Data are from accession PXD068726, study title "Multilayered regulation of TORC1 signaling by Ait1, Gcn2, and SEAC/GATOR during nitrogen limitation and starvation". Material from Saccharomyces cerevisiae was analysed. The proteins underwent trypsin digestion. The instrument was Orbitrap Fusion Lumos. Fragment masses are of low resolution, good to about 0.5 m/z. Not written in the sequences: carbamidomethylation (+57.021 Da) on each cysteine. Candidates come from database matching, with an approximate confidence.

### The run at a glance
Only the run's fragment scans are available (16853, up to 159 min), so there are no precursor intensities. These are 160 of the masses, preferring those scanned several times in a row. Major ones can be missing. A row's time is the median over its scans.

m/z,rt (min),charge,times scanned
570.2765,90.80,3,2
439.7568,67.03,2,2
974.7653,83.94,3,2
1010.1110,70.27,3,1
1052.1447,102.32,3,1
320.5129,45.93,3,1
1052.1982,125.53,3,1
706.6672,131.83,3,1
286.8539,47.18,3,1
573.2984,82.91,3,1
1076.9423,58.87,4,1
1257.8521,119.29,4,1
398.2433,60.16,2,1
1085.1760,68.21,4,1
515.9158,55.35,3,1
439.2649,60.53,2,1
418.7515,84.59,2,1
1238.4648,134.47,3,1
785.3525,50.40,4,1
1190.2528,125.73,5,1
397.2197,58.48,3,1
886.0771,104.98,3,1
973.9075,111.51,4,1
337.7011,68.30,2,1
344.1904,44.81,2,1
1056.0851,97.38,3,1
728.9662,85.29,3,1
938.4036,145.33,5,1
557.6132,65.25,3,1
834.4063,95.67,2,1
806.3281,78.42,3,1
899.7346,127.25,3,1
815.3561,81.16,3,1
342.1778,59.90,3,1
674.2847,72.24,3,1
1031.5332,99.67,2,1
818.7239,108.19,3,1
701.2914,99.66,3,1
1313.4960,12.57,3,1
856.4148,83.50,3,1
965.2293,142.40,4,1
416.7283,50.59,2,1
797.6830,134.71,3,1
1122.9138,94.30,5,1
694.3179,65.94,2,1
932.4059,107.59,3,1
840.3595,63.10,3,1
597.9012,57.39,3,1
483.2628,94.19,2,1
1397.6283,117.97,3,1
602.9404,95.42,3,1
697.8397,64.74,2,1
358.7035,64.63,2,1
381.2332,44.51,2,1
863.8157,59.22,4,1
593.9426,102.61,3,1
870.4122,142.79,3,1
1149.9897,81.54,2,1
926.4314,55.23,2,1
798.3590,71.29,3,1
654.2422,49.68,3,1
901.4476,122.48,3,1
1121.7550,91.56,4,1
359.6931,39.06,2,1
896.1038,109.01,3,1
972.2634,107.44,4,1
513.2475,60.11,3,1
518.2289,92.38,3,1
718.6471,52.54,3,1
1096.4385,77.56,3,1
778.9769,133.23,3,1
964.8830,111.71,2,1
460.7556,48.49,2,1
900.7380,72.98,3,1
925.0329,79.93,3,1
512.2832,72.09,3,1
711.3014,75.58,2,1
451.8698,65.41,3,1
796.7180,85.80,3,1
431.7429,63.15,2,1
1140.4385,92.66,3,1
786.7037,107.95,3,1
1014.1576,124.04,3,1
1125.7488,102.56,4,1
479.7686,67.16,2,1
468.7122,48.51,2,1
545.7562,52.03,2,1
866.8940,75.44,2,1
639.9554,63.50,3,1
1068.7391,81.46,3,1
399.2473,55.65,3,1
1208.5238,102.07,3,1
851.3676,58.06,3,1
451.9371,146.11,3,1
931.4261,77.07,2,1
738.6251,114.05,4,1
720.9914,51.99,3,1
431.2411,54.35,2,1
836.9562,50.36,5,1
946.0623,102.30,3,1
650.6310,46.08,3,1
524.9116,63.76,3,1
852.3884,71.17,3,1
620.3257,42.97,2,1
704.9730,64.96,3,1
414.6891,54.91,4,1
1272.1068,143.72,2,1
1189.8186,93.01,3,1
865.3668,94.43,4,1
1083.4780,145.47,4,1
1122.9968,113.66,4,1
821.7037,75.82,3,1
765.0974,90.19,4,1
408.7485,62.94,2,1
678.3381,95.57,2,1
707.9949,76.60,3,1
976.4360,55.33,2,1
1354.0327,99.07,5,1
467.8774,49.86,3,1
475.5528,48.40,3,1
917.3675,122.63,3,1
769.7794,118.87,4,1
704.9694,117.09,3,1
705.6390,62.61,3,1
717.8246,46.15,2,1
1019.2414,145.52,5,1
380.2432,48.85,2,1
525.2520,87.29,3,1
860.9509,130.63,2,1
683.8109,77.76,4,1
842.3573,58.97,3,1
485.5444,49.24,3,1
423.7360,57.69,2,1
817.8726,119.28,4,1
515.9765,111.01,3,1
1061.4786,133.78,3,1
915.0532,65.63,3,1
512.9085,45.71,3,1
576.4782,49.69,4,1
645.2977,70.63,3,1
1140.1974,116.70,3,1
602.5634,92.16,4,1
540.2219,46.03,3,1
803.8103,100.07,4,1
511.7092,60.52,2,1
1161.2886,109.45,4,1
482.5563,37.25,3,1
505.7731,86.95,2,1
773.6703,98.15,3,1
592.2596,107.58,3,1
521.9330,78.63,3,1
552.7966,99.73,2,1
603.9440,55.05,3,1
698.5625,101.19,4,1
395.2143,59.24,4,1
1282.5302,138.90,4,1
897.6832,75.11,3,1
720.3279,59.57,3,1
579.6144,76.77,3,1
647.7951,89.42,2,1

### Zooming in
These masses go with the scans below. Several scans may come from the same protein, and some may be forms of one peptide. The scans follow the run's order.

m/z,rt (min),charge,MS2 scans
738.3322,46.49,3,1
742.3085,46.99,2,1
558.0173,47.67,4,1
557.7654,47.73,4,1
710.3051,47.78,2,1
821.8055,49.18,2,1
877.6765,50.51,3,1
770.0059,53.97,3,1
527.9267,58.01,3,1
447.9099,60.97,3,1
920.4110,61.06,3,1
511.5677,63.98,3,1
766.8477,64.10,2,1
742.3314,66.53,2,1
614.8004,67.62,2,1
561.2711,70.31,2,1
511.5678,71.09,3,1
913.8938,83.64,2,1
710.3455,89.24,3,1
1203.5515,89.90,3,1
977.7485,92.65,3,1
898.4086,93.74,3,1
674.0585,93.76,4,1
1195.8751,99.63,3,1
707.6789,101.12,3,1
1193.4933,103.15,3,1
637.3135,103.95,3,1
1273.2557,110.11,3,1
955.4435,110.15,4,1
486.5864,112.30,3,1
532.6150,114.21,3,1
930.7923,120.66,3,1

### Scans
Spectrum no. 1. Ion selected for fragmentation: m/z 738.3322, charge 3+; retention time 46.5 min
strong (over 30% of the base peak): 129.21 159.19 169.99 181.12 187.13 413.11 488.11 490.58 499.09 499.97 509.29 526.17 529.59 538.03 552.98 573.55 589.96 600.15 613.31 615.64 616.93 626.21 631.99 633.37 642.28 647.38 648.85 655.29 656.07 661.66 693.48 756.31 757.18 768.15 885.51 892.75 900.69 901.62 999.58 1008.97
Interpreted peaks: 413.11 [y3 +HEK], 526.17 [y4 +I], 655.29 [y5 +E], 756.31 [y6 +T], 885.51 [y7 +E], 999.58 [y8 +N], 538.03 [y13^3], 600.15 [y15^3 +GE], 187.13 [b2 +VS], 159.19 [a2], 757.18 [y6 13C]
Leading candidate: VSQTGEKS(ph)ESTNETEIHEK (confidence 40%); else VSQTGEKSES(ph)TNETEIHEK (confidence 35%); else VSQTGEKSEST(ph)NETEIHEK (confidence 20%)
Source protein: Magnesium transporter ALR1 (ALR1, Q08269)

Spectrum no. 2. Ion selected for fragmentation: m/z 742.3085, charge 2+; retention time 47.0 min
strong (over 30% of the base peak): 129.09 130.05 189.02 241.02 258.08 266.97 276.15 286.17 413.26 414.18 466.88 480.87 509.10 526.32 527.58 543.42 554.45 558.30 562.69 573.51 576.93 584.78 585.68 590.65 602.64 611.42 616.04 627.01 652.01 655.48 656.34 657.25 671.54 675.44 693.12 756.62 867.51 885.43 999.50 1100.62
Interpreted peaks: 276.15 [y2 +EK], 413.26 [y3 +H], 526.32 [y4 +I], 655.48 [y5 +E], 885.43 [y7 +ET], 999.50 [y8 +N], 1100.62 [y9 +T], 129.09 [y1-18], 286.17 [b3-98], 693.12 [prec-98^2], 656.34 [y5 13C]
Leading candidate: S(ph)ESTNETEIHEK (confidence 55%); else SES(ph)TNETEIHEK (confidence 40%)
Source protein: Magnesium transporter ALR1 (ALR1, Q08269)

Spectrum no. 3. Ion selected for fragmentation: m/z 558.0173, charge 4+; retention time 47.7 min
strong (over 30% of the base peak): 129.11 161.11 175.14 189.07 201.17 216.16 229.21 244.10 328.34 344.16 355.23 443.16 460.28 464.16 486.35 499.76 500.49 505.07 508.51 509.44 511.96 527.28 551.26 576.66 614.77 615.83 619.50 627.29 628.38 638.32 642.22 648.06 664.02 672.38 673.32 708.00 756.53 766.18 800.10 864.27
Interpreted peaks: 175.14 [y1 +R], 614.77 [y10^2], 672.38 [y11^2 +D], 708.00 [y12^2 +A], 189.07 [b2 +ST], 615.83 [b11^2], 161.11 [a2]
Leading candidate: STSQKS(ph)DADDDTLERKPVR with an M+1 precursor (confidence 75%); else STS(ph)QKSDADDDTLERKPVR with an M+1 precursor (confidence 15%)
Source protein: Magnesium transporter ALR1 (ALR1, Q08269)

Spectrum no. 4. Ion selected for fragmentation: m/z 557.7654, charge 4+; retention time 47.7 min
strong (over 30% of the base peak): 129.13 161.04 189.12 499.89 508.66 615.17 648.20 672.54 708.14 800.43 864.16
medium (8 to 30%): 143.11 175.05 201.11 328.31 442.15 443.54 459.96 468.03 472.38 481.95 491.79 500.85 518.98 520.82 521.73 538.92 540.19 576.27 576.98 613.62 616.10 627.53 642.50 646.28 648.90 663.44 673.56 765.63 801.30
Interpreted peaks: 175.05 [y1 +R], 328.31 [y5^2], 499.89 [y8^2 +TLE], 615.17 [y10^2 +DD], 672.54 [y11^2 +D], 708.14 [y12^2 +A], 472.38 [y12^3], 765.63 [y13^2 +D], 189.12 [b2 +ST], 864.16 [y15-98^2], 491.79 [b9-18^2], 161.04 [a2]
Leading candidate: STSQKS(ph)DADDDTLERKPVR (confidence 65%); else STS(ph)QKSDADDDTLERKPVR (confidence 30%)
Source protein: Magnesium transporter ALR1 (ALR1, Q08269)

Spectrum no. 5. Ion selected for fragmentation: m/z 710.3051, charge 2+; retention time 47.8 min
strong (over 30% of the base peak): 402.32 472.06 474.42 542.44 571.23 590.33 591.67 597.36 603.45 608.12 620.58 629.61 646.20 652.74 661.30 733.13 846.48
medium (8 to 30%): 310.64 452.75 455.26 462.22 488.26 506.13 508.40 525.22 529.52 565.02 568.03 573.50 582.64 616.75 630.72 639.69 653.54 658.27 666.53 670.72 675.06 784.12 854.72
Interpreted peaks: 474.42 [y4], 603.45 [y5 +E], 846.48 [y7 +NE], 591.67 [y10^2 +TSF], 590.33 [b6-98], 661.30 [prec-98^2]
Leading candidate: GT(ph)TSFNEEGNRK (confidence 40%); else GTT(ph)SFNEEGNRK (confidence 35%); else GTTS(ph)FNEEGNRK (confidence 15%)
Source protein: Nucleolar protein NET1 (NET1, P47035)

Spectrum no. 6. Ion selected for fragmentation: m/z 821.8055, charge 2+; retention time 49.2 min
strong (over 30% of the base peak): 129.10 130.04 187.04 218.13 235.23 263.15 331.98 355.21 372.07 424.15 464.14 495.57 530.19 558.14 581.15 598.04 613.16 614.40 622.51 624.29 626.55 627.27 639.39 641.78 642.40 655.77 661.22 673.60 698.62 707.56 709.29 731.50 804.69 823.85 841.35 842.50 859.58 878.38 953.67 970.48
Interpreted peaks: 218.13 [y2 +AK], 355.21 [y3 +H], 841.35 [y7], 970.48 [y8 +E], 263.15 [b2 +MM], 129.10 [y1-18], 235.23 [a2], 842.50 [y7 13C]
Leading candidate: MMS(ph)DQENENEHAK (confidence 99%)
Source protein: Vacuolar protein sorting-associated protein 75 (VPS75, P53853)

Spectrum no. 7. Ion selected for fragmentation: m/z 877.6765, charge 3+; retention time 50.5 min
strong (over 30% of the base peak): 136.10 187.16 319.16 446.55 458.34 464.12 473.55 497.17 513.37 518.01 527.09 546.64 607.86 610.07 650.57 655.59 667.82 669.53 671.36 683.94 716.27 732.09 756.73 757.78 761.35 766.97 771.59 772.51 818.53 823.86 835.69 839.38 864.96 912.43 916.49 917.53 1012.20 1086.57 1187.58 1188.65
Interpreted peaks: 319.16 [y3 +GSR], 513.37 [y5 +GH], 771.59 [y8 +GSN], 1086.57 [y12], 1187.58 [y13 +T], 732.09 [y15^2 +FQ], 772.51 [y8 13C], 1188.65 [y13 13C]
Leading candidate: GNNNNQDES(ph)DFQTGNGSGSNGHGSR with an M+1 precursor (confidence 85%)
Source protein: Transcriptional regulatory protein SDS3 (SDS3, P40505)

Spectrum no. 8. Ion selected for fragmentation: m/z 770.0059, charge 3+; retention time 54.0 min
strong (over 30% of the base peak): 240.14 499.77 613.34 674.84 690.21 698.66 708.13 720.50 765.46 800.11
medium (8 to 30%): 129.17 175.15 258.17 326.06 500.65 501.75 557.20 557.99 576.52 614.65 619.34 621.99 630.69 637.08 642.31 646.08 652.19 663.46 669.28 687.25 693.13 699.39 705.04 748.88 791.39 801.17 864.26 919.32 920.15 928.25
Interpreted peaks: 175.15 [y1 +R], 499.77 [y8^2], 557.20 [y9^2 +D], 708.13 [y12^2 +ADD], 765.46 [y13^2 +D], 663.46 [y11-18^2], 800.11 [y14-98^2], 864.26 [y15-98^2], 928.25 [y16-98^2]
Leading candidate: S(ph)TSQKS(ph)DADDDTLERKPVR (confidence 35%); else ST(ph)SQKS(ph)DADDDTLERKPVR (confidence 30%); else STS(ph)QKS(ph)DADDDTLERKPVR (confidence 25%)
Source protein: Magnesium transporter ALR1 (ALR1, Q08269)

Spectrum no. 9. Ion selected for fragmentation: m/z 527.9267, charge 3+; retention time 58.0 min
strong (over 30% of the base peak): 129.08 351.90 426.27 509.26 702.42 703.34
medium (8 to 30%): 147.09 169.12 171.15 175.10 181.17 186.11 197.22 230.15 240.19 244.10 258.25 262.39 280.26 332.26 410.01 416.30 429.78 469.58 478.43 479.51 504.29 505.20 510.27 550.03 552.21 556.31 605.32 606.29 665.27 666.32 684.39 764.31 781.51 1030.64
Interpreted peaks: 147.09 [y1 +K], 332.26 [y3 +GK], 504.29 [y5 +TA], 702.42 [y7 +PT], 351.90 [y7^2], 1030.64 [y10 +NDV], 175.10 [b2 +SS], 552.21 [b5 +T(ph)PV], 666.32 [b6 +N], 129.08 [y1-18], 684.39 [y7-18], 556.31 [y11-18^2], 764.31 [b7-17], 258.25 [y2-17 or b3-98], 605.32 [y6 or b13-98^2], 703.34 [y7 13C]
Leading candidate: SST(ph)PVNDVPTTAGKK (confidence 90%); else S(ph)STPVNDVPTTAGKK (confidence 5%); else SS(ph)TPVNDVPTTAGKK (confidence 5%)
Source protein: Putative ATP-dependent RNA helicase YLR419W (YLR419W, Q06698)

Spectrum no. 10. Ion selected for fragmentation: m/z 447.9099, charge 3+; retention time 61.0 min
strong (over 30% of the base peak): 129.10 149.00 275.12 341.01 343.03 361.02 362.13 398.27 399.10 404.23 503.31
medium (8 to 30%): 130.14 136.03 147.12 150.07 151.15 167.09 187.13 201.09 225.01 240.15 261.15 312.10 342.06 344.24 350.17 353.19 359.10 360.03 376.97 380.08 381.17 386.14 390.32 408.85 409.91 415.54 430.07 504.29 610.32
Interpreted peaks: 147.12 [y1 +K], 404.23 [y3 +EK], 503.31 [y4 +V], 399.10 [y6^2 +T(ph)I], 129.10 [y1-18], 398.27 [b4-18], 275.12 [y2 or a3], 415.54 [prec-98^3], 504.29 [y4 13C]
Leading candidate: KSSLET(ph)IVEKK (confidence 60%); else KSS(ph)LETIVEKK (confidence 20%); else KS(ph)SLETIVEKK (confidence 15%)
Source protein: Nucleolar protein NET1 (NET1, P47035)

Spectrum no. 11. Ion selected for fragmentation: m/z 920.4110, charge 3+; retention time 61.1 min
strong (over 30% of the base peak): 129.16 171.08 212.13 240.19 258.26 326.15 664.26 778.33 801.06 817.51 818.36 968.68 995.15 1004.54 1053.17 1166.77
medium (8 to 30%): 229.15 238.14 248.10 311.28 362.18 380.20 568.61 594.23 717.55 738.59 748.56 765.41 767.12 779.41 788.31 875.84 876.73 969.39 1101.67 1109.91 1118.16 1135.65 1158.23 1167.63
Interpreted peaks: 248.10 [y2 +TK], 362.18 [y3 +N], 664.26 [y6 +STN], 765.41 [y7 +T], 1135.65 [y10 +IRT], 568.61 [y10^2], 1053.17 [y19^2], 1109.91 [y20^2 +N], 171.08 [b2 +LG], 258.26 [b3 +S], 129.16 [y1-18], 968.68 [y18-98^2], 1118.16 [y21-98^2], 1158.23 [y21-18^2], 240.19 [b3-18], 311.28 [b4-18], 778.33 [y21^3 or y22-98^3], 1166.77 [y22-98^2 or y21^2]
Leading candidate: LGSAPNNAGEDSDNNS(ph)IRTTSTNNTK with an M+1 precursor (confidence 50%); else LGSAPNNAGEDS(ph)DNNSIRTTSTNNTK with an M+1 precursor (confidence 25%); else LGSAPNNAGEDSDNNSIRT(ph)TSTNNTK with an M+1 precursor (confidence 5%); else LGSAPNNAGEDSDNNSIRTT(ph)STNNTK with an M+1 precursor (confidence 5%)
Source protein: Protein BZZ1 (BZZ1, P38822)

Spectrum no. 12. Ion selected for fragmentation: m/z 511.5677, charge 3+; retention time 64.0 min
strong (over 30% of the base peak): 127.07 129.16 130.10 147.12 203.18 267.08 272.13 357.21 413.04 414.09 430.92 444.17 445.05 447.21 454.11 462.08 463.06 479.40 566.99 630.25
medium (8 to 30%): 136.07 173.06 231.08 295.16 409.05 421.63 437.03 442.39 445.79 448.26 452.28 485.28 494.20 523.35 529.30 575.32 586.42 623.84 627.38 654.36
Interpreted peaks: 147.12 [y1 +K], 357.21 [y3 +PL], 444.17 [y4 +S], 654.36 [y6 +PI], 523.35 [y9^2 +SHS(ph)], 566.99 [y10^2 +S], 623.84 [y11^2 +N], 173.06 [b2 +GD], 575.32 [b6], 129.16 [y1-18], 479.40 [prec-98^3]
Leading candidate: GDNNSSHS(ph)PISPLK (confidence 95%)
Source protein: Protein SGT1 (SGT1, Q08446)

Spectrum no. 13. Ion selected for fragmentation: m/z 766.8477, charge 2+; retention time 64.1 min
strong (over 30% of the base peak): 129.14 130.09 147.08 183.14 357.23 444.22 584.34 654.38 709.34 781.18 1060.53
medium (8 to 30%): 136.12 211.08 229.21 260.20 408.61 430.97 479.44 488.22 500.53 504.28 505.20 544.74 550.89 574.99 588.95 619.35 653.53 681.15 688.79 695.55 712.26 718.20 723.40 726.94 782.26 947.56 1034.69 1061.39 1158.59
The same neutral mass as scan 12, at another charge and at about the same time. Recurring here: scan 12's y1, y3, y4 and y6.
Interpreted peaks: 147.08 [y1 +K], 260.20 [y2 +L], 357.23 [y3 +P], 444.22 [y4 +S], 654.38 [y6 +PI], 488.22 [b5], 712.26 [b7 +SH], 129.14 [y1-18], 723.40 [y7-98], 947.56 [y9-98], 781.18 [b8-98], 574.99 [y11-98^2 or b6]
Leading candidate: GDNNSSHS(ph)PISPLK (confidence 98%)
Source protein: Protein SGT1 (SGT1, Q08446)

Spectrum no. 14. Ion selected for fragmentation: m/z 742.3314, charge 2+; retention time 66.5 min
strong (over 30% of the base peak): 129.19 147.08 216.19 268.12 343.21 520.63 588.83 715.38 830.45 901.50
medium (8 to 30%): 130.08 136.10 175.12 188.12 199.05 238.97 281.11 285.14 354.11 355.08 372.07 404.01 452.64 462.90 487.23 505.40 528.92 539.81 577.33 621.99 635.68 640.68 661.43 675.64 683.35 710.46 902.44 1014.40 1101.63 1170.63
Interpreted peaks: 147.08 [y1 +K], 343.21 [y3 +PV], 487.23 [y5 +GS], 715.38 [y7 +NN], 830.45 [y8 +D], 901.50 [y9 +A], 1014.40 [y10 +I], 1101.63 [y11 +S], 216.19 [b2 +SQ], 129.19 [y1-18], 1170.63 [y12-98], 199.05 [b2-17], 285.14 [b3-98], 372.07 [b4-98], 188.12 [a2], 902.44 [y9 13C]
Leading candidate: SQS(ph)SIADNNGSPVK (confidence 95%); else SQSS(ph)IADNNGSPVK (confidence 5%)
Source protein: Nucleolar protein NET1 (NET1, P47035)

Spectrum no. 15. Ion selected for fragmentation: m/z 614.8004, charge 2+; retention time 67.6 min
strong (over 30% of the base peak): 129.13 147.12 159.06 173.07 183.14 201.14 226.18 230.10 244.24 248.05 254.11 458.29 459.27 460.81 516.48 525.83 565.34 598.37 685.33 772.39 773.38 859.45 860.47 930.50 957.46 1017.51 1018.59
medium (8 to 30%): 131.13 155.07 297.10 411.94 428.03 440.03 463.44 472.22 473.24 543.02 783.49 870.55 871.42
Interpreted peaks: 147.12 [y1 +K], 248.05 [y2 +T], 458.29 [y4 +PI], 783.49 [y7 +SAS(ph)], 870.55 [y8 +S], 957.46 [y9 +S], 201.14 [b2 +LS], 129.13 [y1-18], 598.37 [y6-98], 685.33 [y7-98], 772.39 [y8-98], 859.45 [y9-98], 930.50 [y10-98], 1017.51 [y11-98], 183.14 [b2-18], 254.11 [b3-18], 173.07 [a2], 244.24 [a3], 565.34 [prec-98^2], 459.27 [y4 13C], 773.38 [y8-98 13C], 860.47 [y9-98 13C], 1018.59 [y11-98 13C]
Leading candidate: LSASSSAS(ph)PITK (confidence 95%)
Source protein: Magnesium transporter ALR1 (ALR1, Q08269)

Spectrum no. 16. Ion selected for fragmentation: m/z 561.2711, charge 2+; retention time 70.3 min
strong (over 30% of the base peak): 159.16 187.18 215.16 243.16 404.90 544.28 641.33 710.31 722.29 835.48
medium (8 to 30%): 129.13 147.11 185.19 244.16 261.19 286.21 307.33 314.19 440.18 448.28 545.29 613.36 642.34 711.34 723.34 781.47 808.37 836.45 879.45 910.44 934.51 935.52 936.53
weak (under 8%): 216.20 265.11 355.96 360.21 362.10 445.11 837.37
Interpreted peaks: 147.11 [y1 +K], 261.19 [y2 +N], 360.21 [y3 +V], 544.28 [y5 +PS], 711.34 [y6 +S(ph)], 808.37 [y7 +P], 404.90 [y7^2], 879.45 [y8 +A], 440.18 [y8^2], 243.16 [b2 +IE], 314.19 [b3 +A], 129.13 [y1-18], 613.36 [y6-98], 307.33 [y6-98^2], 710.31 [y7-98], 355.96 [y7-98^2], 781.47 [y8-98], 910.44 [y9-98], 215.16 [a2], 286.21 [a3], 545.29 [y5 13C]
Leading candidate: IEAPS(ph)PSVNK (confidence 98%)
Source protein: Nucleolar protein NET1 (NET1, P47035)

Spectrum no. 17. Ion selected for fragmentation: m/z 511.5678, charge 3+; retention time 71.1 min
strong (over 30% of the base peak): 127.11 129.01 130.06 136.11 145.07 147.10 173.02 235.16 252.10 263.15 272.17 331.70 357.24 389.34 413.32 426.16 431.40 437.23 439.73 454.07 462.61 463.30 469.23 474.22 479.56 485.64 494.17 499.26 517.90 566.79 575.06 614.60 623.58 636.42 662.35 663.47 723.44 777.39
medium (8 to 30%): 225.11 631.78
The same precursor as scan 12, but 7 min later. A modification may sit on another residue here, which would move the fragments between the two sites. The peaks in common include that scan's b2, y1, y3 and y10^2.
Interpreted peaks: 147.10 [y1 +K], 357.24 [y3 +PL], 566.79 [y10^2], 173.02 [b2 +GD], 636.42 [y6-98], 631.78 [y12-98^2], 145.07 [a2], 575.06 [b6 or y11-98^2]
Leading candidate: GDNNSSHSPIS(ph)PLK (confidence 95%)
Source protein: Protein SGT1 (SGT1, Q08446)

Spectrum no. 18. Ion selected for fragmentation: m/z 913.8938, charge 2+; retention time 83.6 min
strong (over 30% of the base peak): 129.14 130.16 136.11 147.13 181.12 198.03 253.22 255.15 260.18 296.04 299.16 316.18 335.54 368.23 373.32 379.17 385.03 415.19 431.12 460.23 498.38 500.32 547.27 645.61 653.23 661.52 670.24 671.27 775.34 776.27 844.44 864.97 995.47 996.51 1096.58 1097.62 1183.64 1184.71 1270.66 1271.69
Interpreted peaks: 147.13 [y1 +K], 260.18 [y2 +L], 373.32 [y3 +I], 460.23 [y4 +S], 547.27 [y5 +S], 661.52 [y6 +N], 775.34 [y7 +N], 995.47 [y9 +GY], 498.38 [y9^2], 1096.58 [y10 +T], 1183.64 [y11 +S], 1270.66 [y12 +S], 296.04 [b2 +S(ph)Q], 129.14 [y1-18], 198.03 [b2-98], 299.16 [b3-98], 379.17 [b3-18], 864.97 [prec-98^2], 136.11 [immonium Y], 1097.62 [y10 13C], 1184.71 [y11 13C], 1271.69 [y12 13C]
Leading candidate: S(ph)QTCSSTGYNNSSILK (confidence 98%)
Source protein: Protein SBE22 (SBE22, P38814)

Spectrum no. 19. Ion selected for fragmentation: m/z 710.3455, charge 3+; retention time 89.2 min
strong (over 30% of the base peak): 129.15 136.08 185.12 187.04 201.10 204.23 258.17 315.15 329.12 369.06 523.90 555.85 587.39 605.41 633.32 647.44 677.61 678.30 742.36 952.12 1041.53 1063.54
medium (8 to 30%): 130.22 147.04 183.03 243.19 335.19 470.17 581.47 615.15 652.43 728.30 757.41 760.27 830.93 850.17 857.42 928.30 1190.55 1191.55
Interpreted peaks: 147.04 [y1 +K], 204.23 [y2 +G], 615.15 [b5], 728.30 [b6 +I], 129.15 [y1-18], 1190.55 [y11-98], 652.43 [y12-98^2], 830.93 [y15-98^2], 952.12 [y17-98^2], 850.17 [b15-98^2], 677.61 [prec-98^3]
Leading candidate: KLEEDILTESS(ph)RLSDEGK (confidence 55%); else KLEEDILTES(ph)SRLSDEGK (confidence 20%); else KLEEDILT(ph)ESSRLSDEGK (confidence 10%)
Source protein: Protein SGT1 (SGT1, Q08446)

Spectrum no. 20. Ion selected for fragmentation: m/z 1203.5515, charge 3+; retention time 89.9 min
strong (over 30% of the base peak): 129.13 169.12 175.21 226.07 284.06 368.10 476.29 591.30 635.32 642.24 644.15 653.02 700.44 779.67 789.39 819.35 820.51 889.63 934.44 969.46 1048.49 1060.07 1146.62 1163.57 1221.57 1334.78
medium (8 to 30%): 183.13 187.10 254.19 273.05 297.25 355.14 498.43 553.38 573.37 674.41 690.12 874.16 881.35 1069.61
Interpreted peaks: 175.21 [y1 +R], 476.29 [y4 +TTV], 591.30 [y5 +D], 819.35 [y7 +EV], 934.44 [y8 +D], 1048.49 [y9 +N], 1163.57 [y10 +D], 1334.78 [y12 +GN], 187.10 [b2 +VS], 1146.62 [b11], 653.02 [b13^2 +GT], 169.12 [b2-18], 573.37 [y5-18 or y10-18^2]
Leading candidate: VSSNNNASKEDGTIINGTIEDDGNDNDEVDTTVR (confidence 90%)
Source protein: Nucleolar protein NET1 (NET1, P47035)

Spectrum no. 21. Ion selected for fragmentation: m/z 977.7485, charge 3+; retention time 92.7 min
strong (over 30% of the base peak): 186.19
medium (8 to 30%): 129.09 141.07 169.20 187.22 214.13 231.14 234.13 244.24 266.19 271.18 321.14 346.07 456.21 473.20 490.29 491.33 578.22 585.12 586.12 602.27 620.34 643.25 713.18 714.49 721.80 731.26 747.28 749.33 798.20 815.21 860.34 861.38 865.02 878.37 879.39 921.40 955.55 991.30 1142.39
Interpreted peaks: nothing assigned
Leading candidate: unassigned

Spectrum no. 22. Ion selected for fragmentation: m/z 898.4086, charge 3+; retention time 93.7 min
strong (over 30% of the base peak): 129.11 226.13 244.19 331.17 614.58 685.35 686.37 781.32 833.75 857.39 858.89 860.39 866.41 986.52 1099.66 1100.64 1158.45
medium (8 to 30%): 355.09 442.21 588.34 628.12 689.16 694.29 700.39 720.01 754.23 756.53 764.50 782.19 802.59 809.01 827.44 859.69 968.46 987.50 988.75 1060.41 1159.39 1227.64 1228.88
Interpreted peaks: 244.19 [y2 +PK], 331.17 [y3 +S], 588.34 [y5 +QE], 685.35 [y6 +P], 756.53 [y7 +A], 857.39 [y8 +T], 986.52 [y9 +E], 1099.66 [y10 +I], 1227.64 [y11 +K], 614.58 [y11^2], 129.11 [y1-18], 226.13 [y2-18], 442.21 [y4-18], 968.46 [y9-18], 754.23 [y14-98^2], 694.29 [b7-98], 781.32 [b8-98], 1158.45 [b11-98], 628.12 [b12-98^2], 686.37 [y6 13C], 782.19 [b8-98 13C], 987.50 [y9 13C], 1100.64 [y10 13C], 1159.39 [b11-98 13C]
Leading candidate: GDNNS(ph)SHSPIS(ph)PLKIETAPQESPK (confidence 35%); else GDNNSSHS(ph)PIS(ph)PLKIETAPQESPK (confidence 35%); else GDNNSS(ph)HSPIS(ph)PLKIETAPQESPK (confidence 25%)
Source protein: Protein SGT1 (SGT1, Q08446)

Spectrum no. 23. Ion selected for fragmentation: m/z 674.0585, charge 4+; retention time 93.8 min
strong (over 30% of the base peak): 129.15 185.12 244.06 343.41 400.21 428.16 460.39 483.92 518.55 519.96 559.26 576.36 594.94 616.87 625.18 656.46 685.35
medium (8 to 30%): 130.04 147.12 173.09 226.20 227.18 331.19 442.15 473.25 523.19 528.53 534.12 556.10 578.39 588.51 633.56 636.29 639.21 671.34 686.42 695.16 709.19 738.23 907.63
Interpreted peaks: 147.12 [y1 +K], 244.06 [y2 +P], 331.19 [y3 +S], 460.39 [y4 +E], 685.35 [y6 +PQ], 343.41 [y6^2], 671.34 [y12^2], 173.09 [b2 +GD], 129.15 [y1-18], 226.20 [y2-18], 695.16 [b7-17], 686.42 [y6 13C]
Leading candidate: GDNNSSHS(ph)PIS(ph)PLKIETAPQESPK (confidence 25%); else GDNNSSHSPIS(ph)PLKIET(ph)APQESPK (confidence 20%); else GDNNSSHS(ph)PISPLKIET(ph)APQESPK (confidence 10%); else GDNNS(ph)SHS(ph)PISPLKIETAPQESPK (confidence 5%)
Source protein: Protein SGT1 (SGT1, Q08446), if the peptide is right

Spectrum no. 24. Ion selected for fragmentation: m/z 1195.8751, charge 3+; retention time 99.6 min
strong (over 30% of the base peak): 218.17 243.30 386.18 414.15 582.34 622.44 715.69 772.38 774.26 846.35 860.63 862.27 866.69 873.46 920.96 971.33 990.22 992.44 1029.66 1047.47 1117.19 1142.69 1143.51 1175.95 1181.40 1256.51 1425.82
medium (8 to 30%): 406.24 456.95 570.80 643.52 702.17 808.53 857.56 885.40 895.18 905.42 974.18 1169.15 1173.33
Interpreted peaks: 386.18 [y3 +PNR], 774.26 [y6 +FQI], 990.22 [y8 +TD], 1047.47 [y9 +G], 1425.82 [y12 +SYQ], 1117.19 [y19^2], 243.30 [b2 +NK], 1256.51 [b11]
Leading candidate: NKVEGEENENIPSNDPAYCSYQGTDFQIPNR (confidence 90%)
Source protein: Magnesium transporter ALR1 (ALR1, Q08269)

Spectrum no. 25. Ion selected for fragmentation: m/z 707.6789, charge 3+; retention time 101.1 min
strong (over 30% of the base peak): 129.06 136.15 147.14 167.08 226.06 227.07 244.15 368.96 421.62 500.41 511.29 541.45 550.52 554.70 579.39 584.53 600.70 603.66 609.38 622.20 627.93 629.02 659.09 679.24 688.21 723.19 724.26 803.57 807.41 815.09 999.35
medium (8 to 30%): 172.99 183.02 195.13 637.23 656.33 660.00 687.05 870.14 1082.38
Interpreted peaks: 147.14 [y1 +K], 244.15 [y2 +P], 807.41 [y7], 511.29 [y9^2 +NV], 579.39 [y10^2 +H], 627.93 [y11^2 +P], 815.09 [y15^2], 550.52 [b10^2], 129.06 [y1-18], 226.06 [y2-18], 637.23 [b7-98], 1082.38 [b10-18]
Leading candidate: NS(ph)PLGDAMPHNVHLAELPK with an M+1 precursor (confidence 90%)
Source protein: Nucleolar protein NET1 (NET1, P47035)

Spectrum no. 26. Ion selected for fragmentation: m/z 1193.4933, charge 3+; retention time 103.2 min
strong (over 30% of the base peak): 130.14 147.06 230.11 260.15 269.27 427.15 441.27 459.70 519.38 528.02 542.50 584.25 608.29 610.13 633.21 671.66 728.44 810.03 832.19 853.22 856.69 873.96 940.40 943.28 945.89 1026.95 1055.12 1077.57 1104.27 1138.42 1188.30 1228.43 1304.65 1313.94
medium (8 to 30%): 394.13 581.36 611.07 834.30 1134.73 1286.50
Interpreted peaks: 147.06 [y1 +Q], 260.15 [y2 +I], 610.13 [b5], 940.40 [b8-98], 528.02 [b9-98^2], 943.28 [b17-98^2], 834.30 [b22-98^3]
Leading candidate: NPELRNS(ph)FNTASENNTLNEENENDCDSEIQ with an M+1 precursor (confidence 25%); else NPELRNSFNTASENNTLNEENENDCDS(ph)EIQ with an M+1 precursor (confidence 15%); else NPELRNSFNTAS(ph)ENNTLNEENENDCDSEIQ with an M+1 precursor (confidence 5%); else NPELRNSFNTASENNT(ph)LNEENENDCDSEIQ with an M+1 precursor (confidence 5%)
Source protein: Serine/threonine-protein phosphatase 2A 56 kDa regulatory subunit delta isoform (RTS1, P38903), if the peptide is right

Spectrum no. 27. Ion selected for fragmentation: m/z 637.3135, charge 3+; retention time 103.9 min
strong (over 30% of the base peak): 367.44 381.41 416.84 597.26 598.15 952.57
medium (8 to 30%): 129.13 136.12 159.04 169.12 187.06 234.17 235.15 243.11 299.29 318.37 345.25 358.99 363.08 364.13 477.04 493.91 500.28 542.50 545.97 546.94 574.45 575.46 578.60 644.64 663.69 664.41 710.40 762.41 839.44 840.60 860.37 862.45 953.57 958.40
Interpreted peaks: 234.17 [y2 +SK], 363.08 [y3 +E], 500.28 [y4 +H], 597.26 [y5 +P], 299.29 [y5^2], 710.40 [y6 +I], 839.44 [y7 +E], 952.57 [y8 +L], 477.04 [y8^2], 318.37 [y8^3], 762.41 [b6], 958.40 [b8 +PV], 129.13 [y1-18], 664.41 [b6-98], 381.41 [b7-98^2], 860.37 [b8-98], 598.15 [y5 13C], 840.60 [y7 13C], 953.57 [y8 13C]
Leading candidate: KS(ph)SLVS(ph)PVLEIPHESK (confidence 55%); else KSS(ph)LVS(ph)PVLEIPHESK (confidence 35%); else KS(ph)S(ph)LVSPVLEIPHESK (confidence 10%)
Source protein: Magnesium transporter ALR1 (ALR1, Q08269)

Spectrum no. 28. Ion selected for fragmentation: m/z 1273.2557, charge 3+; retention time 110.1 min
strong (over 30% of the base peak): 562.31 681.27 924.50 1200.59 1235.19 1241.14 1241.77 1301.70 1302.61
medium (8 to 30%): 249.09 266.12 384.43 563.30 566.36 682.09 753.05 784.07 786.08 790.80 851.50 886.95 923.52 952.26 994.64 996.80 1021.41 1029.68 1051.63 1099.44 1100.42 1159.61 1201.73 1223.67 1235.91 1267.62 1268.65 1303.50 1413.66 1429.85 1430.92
Interpreted peaks: 562.31 [y5], 851.50 [y8 +SSD], 952.26 [y9 +T], 1099.44 [y10 +F], 1200.59 [y11 +T], 1301.70 [y12 +T], 1429.85 [y13 +Q], 784.07 [y14^2 +H], 1235.91 [y33^3], 384.43 [b3 +IRN], 249.09 [b4^2 +I], 1021.41 [b8], 790.80 [b14^2], 566.36 [b5-98], 681.27 [b6-98], 923.52 [b8-98], 994.64 [b9-98], 1051.63 [b10-98], 563.30 [y5 13C], 682.09 [b6-98 13C], 1100.42 [y10 13C], 1201.73 [y11 13C], 1302.61 [y12 13C]
Leading candidate: IRNIS(ph)DLEAGTDTNDIDNTIHQTTFTSSDGTTQR (confidence 90%)
Source protein: Probable ATP-dependent permease (ADP1, P25371)

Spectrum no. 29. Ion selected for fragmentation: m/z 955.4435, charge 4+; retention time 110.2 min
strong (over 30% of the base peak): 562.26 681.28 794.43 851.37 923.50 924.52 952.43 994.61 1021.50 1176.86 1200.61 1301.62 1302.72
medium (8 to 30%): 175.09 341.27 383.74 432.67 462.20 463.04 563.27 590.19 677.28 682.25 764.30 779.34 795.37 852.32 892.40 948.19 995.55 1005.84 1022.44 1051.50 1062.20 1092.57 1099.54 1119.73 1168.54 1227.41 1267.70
Interpreted peaks: 175.09 [y1 +R], 562.26 [y5], 677.28 [y6 +D], 764.30 [y7 +S], 851.37 [y8 +S], 952.43 [y9 +T], 1099.54 [y10 +F], 1200.61 [y11 +T], 1301.62 [y12 +T], 948.19 [y17^2], 1005.84 [y18^2 +D], 1062.20 [y19^2 +I], 1119.73 [y20^2 +D], 1176.86 [y21^2 +N], 1227.41 [y22^2 +T], 779.34 [b6], 892.40 [b7 +L], 1021.50 [b8 +E], 1092.57 [b9 +A], 681.28 [b6-98], 341.27 [b6-98^2], 794.43 [b7-98], 923.50 [b8-98], 462.20 [b8-98^2], 994.61 [b9-98], 1051.50 [b10-98], 1267.70 [b12-98], 563.27 [y5 13C], 795.37 [b7-98 13C], 852.32 [y8 13C], 924.52 [b8-98 13C], 995.55 [b9-98 13C], 1022.44 [b8 13C], 1302.72 [y12 13C]
Leading candidate: IRNIS(ph)DLEAGTDTNDIDNTIHQTTFTSSDGTTQR with an M+1 precursor (confidence 98%)
Source protein: Probable ATP-dependent permease (ADP1, P25371)

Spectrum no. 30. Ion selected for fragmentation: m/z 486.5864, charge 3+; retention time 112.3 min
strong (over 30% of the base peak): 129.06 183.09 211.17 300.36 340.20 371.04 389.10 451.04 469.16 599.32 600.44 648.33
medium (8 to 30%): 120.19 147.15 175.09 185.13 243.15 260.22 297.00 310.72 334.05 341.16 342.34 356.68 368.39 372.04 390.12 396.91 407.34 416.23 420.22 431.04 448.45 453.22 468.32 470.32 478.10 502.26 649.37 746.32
Interpreted peaks: 147.15 [y1 +K], 260.22 [y2 +L], 389.10 [y3 +E], 502.26 [y4 +I], 599.32 [y5 +P], 356.68 [y6^2 +L], 746.32 [b6], 129.06 [y1-18], 648.33 [b6-98], 300.36 [b5^2 or y5^2], 120.19 [immonium F], 649.37 [b6-98 13C]
Leading candidate: T(ph)KSSDFLPIELK (confidence 55%); else TKSS(ph)DFLPIELK (confidence 20%); else TKS(ph)SDFLPIELK (confidence 20%)
Source protein: Protein SBE22 (SBE22, P38814)

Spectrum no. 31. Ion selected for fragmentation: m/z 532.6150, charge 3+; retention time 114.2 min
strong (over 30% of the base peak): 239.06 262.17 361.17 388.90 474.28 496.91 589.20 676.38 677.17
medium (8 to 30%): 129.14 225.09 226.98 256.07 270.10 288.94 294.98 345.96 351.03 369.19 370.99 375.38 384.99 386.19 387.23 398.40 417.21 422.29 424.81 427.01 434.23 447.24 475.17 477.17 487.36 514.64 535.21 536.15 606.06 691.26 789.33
Interpreted peaks: 262.17 [y2 +SR], 361.17 [y3 +V], 474.28 [y4 +L], 589.20 [y5 +D], 676.38 [y6 +S], 789.33 [y7 +L], 256.07 [b2 +VR], 239.06 [b2-17], 422.29 [b4-98], 535.21 [b5-98], 475.17 [y4 13C]
Leading candidate: VRPS(ph)LSSLSDLVSR (confidence 45%); else VRPSLS(ph)SLSDLVSR (confidence 35%); else VRPSLSS(ph)LSDLVSR (confidence 20%)
Source protein: Nucleolar protein NET1 (NET1, P47035)

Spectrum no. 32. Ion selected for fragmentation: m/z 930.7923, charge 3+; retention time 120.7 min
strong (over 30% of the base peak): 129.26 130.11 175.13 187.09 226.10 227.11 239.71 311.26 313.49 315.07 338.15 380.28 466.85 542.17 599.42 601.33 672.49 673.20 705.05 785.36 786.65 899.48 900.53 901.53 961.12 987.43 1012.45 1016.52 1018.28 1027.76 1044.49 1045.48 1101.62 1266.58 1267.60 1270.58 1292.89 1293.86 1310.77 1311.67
Interpreted peaks: 175.13 [y1 +R], 601.33 [y5], 672.49 [y6 +A], 785.36 [y7 +I], 899.48 [y8 +N], 1012.45 [y9 +I], 705.05 [y12^2 +TS(ph)Q], 1016.52 [y19^2], 1044.49 [b9], 1101.62 [b10 +G], 129.26 [a1], 900.53 [y8 13C]
Leading candidate: RCQDEANGIGPALTS(ph)QINIANLQAR (confidence 55%); else RCQDEANGIGPALT(ph)SQINIANLQAR (confidence 30%)
Source protein: Magnesium transporter ALR1 (ALR1, Q08269)

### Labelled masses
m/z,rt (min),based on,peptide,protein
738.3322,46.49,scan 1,VSQTGEKS(ph)ESTNETEIHEK (site uncertain),ALR1
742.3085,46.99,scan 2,S(ph)ESTNETEIHEK (site uncertain),ALR1
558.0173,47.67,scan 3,STSQKS(ph)DADDDTLERKPVR with an M+1 precursor (site uncertain),ALR1
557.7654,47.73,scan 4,STSQKS(ph)DADDDTLERKPVR (site uncertain),ALR1
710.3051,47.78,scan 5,GT(ph)TSFNEEGNRK (site uncertain),NET1
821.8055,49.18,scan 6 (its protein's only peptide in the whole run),MMS(ph)DQENENEHAK,VPS75 (rests on one peptide)
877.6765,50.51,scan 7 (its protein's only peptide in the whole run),GNNNNQDES(ph)DFQTGNGSGSNGHGSR with an M+1 precursor,SDS3 (rests on one peptide)
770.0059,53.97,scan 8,S(ph)TSQKS(ph)DADDDTLERKPVR (site uncertain),ALR1
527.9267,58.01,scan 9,SST(ph)PVNDVPTTAGKK (site uncertain),YLR419W
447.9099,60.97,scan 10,KSSLET(ph)IVEKK (site uncertain),NET1
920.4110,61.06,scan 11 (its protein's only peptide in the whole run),LGSAPNNAGEDSDNNS(ph)IRTTSTNNTK with an M+1 precursor (site uncertain),BZZ1 (rests on one peptide)
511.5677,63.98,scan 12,GDNNSSHS(ph)PISPLK,SGT1
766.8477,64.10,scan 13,GDNNSSHS(ph)PISPLK,SGT1
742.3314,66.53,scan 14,SQS(ph)SIADNNGSPVK (site uncertain),NET1
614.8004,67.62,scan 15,LSASSSAS(ph)PITK,ALR1
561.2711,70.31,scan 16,IEAPS(ph)PSVNK,NET1
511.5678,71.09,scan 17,GDNNSSHSPIS(ph)PLK,SGT1
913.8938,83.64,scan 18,S(ph)QTCSSTGYNNSSILK,SBE22
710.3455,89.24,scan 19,KLEEDILTESS(ph)RLSDEGK (site uncertain),SGT1
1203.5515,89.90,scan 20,VSSNNNASKEDGTIINGTIEDDGNDNDEVDTTVR,NET1
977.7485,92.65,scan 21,unassigned,-
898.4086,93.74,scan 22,GDNNS(ph)SHSPIS(ph)PLKIETAPQESPK (site uncertain),SGT1
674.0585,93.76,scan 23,GDNNSSHS(ph)PIS(ph)PLKIETAPQESPK (only a guess),"SGT1, if the peptide is right"
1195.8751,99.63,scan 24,NKVEGEENENIPSNDPAYCSYQGTDFQIPNR,ALR1
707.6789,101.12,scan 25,NS(ph)PLGDAMPHNVHLAELPK with an M+1 precursor,NET1
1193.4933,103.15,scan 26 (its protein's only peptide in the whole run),NPELRNS(ph)FNTASENNTLNEENENDCDSEIQ with an M+1 precursor (only a guess),"RTS1, if the peptide is right (rests on one peptide)"
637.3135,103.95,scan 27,KS(ph)SLVS(ph)PVLEIPHESK (site uncertain),ALR1
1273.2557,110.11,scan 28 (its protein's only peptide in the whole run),IRNIS(ph)DLEAGTDTNDIDNTIHQTTFTSSDGTTQR,ADP1 (rests on one peptide)
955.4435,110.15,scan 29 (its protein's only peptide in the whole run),IRNIS(ph)DLEAGTDTNDIDNTIHQTTFTSSDGTTQR with an M+1 precursor,ADP1 (rests on one peptide)
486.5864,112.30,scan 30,T(ph)KSSDFLPIELK (site uncertain),SBE22
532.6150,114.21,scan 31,VRPS(ph)LSSLSDLVSR (site uncertain),NET1
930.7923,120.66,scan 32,RCQDEANGIGPALTS(ph)QINIANLQAR (site uncertain),ALR1

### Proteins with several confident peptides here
- Scans 1, 2, 3, 4, 8, 15, 24, 27 and 32: 7 peptides of Magnesium transporter ALR1 (ALR1, Q08269). These scans cover residues 169-180, 183-198, 231-249, 348-366, 387-417 and 635-659 of its 859 residues.
- Scans 5, 10, 14, 16, 20, 25 and 31: 7 peptides of Nucleolar protein NET1 (NET1, P47035). These scans cover residues 437-469, 495-505, 572-605, 837-848, 1028-1037 and 1079-1092 of its 1189 residues.
- Scans 12, 13, 17, 19 and 22: 3 peptides of Protein SGT1 (SGT1, Q08446). These scans cover residues 161-184 and 275-292 of its 395 residues. Scan 23 may belong here too.
- Scans 18 and 30: 2 peptides of Protein SBE22 (SBE22, P38814). These scans cover residues 242-257 and 457-468 of its 852 residues.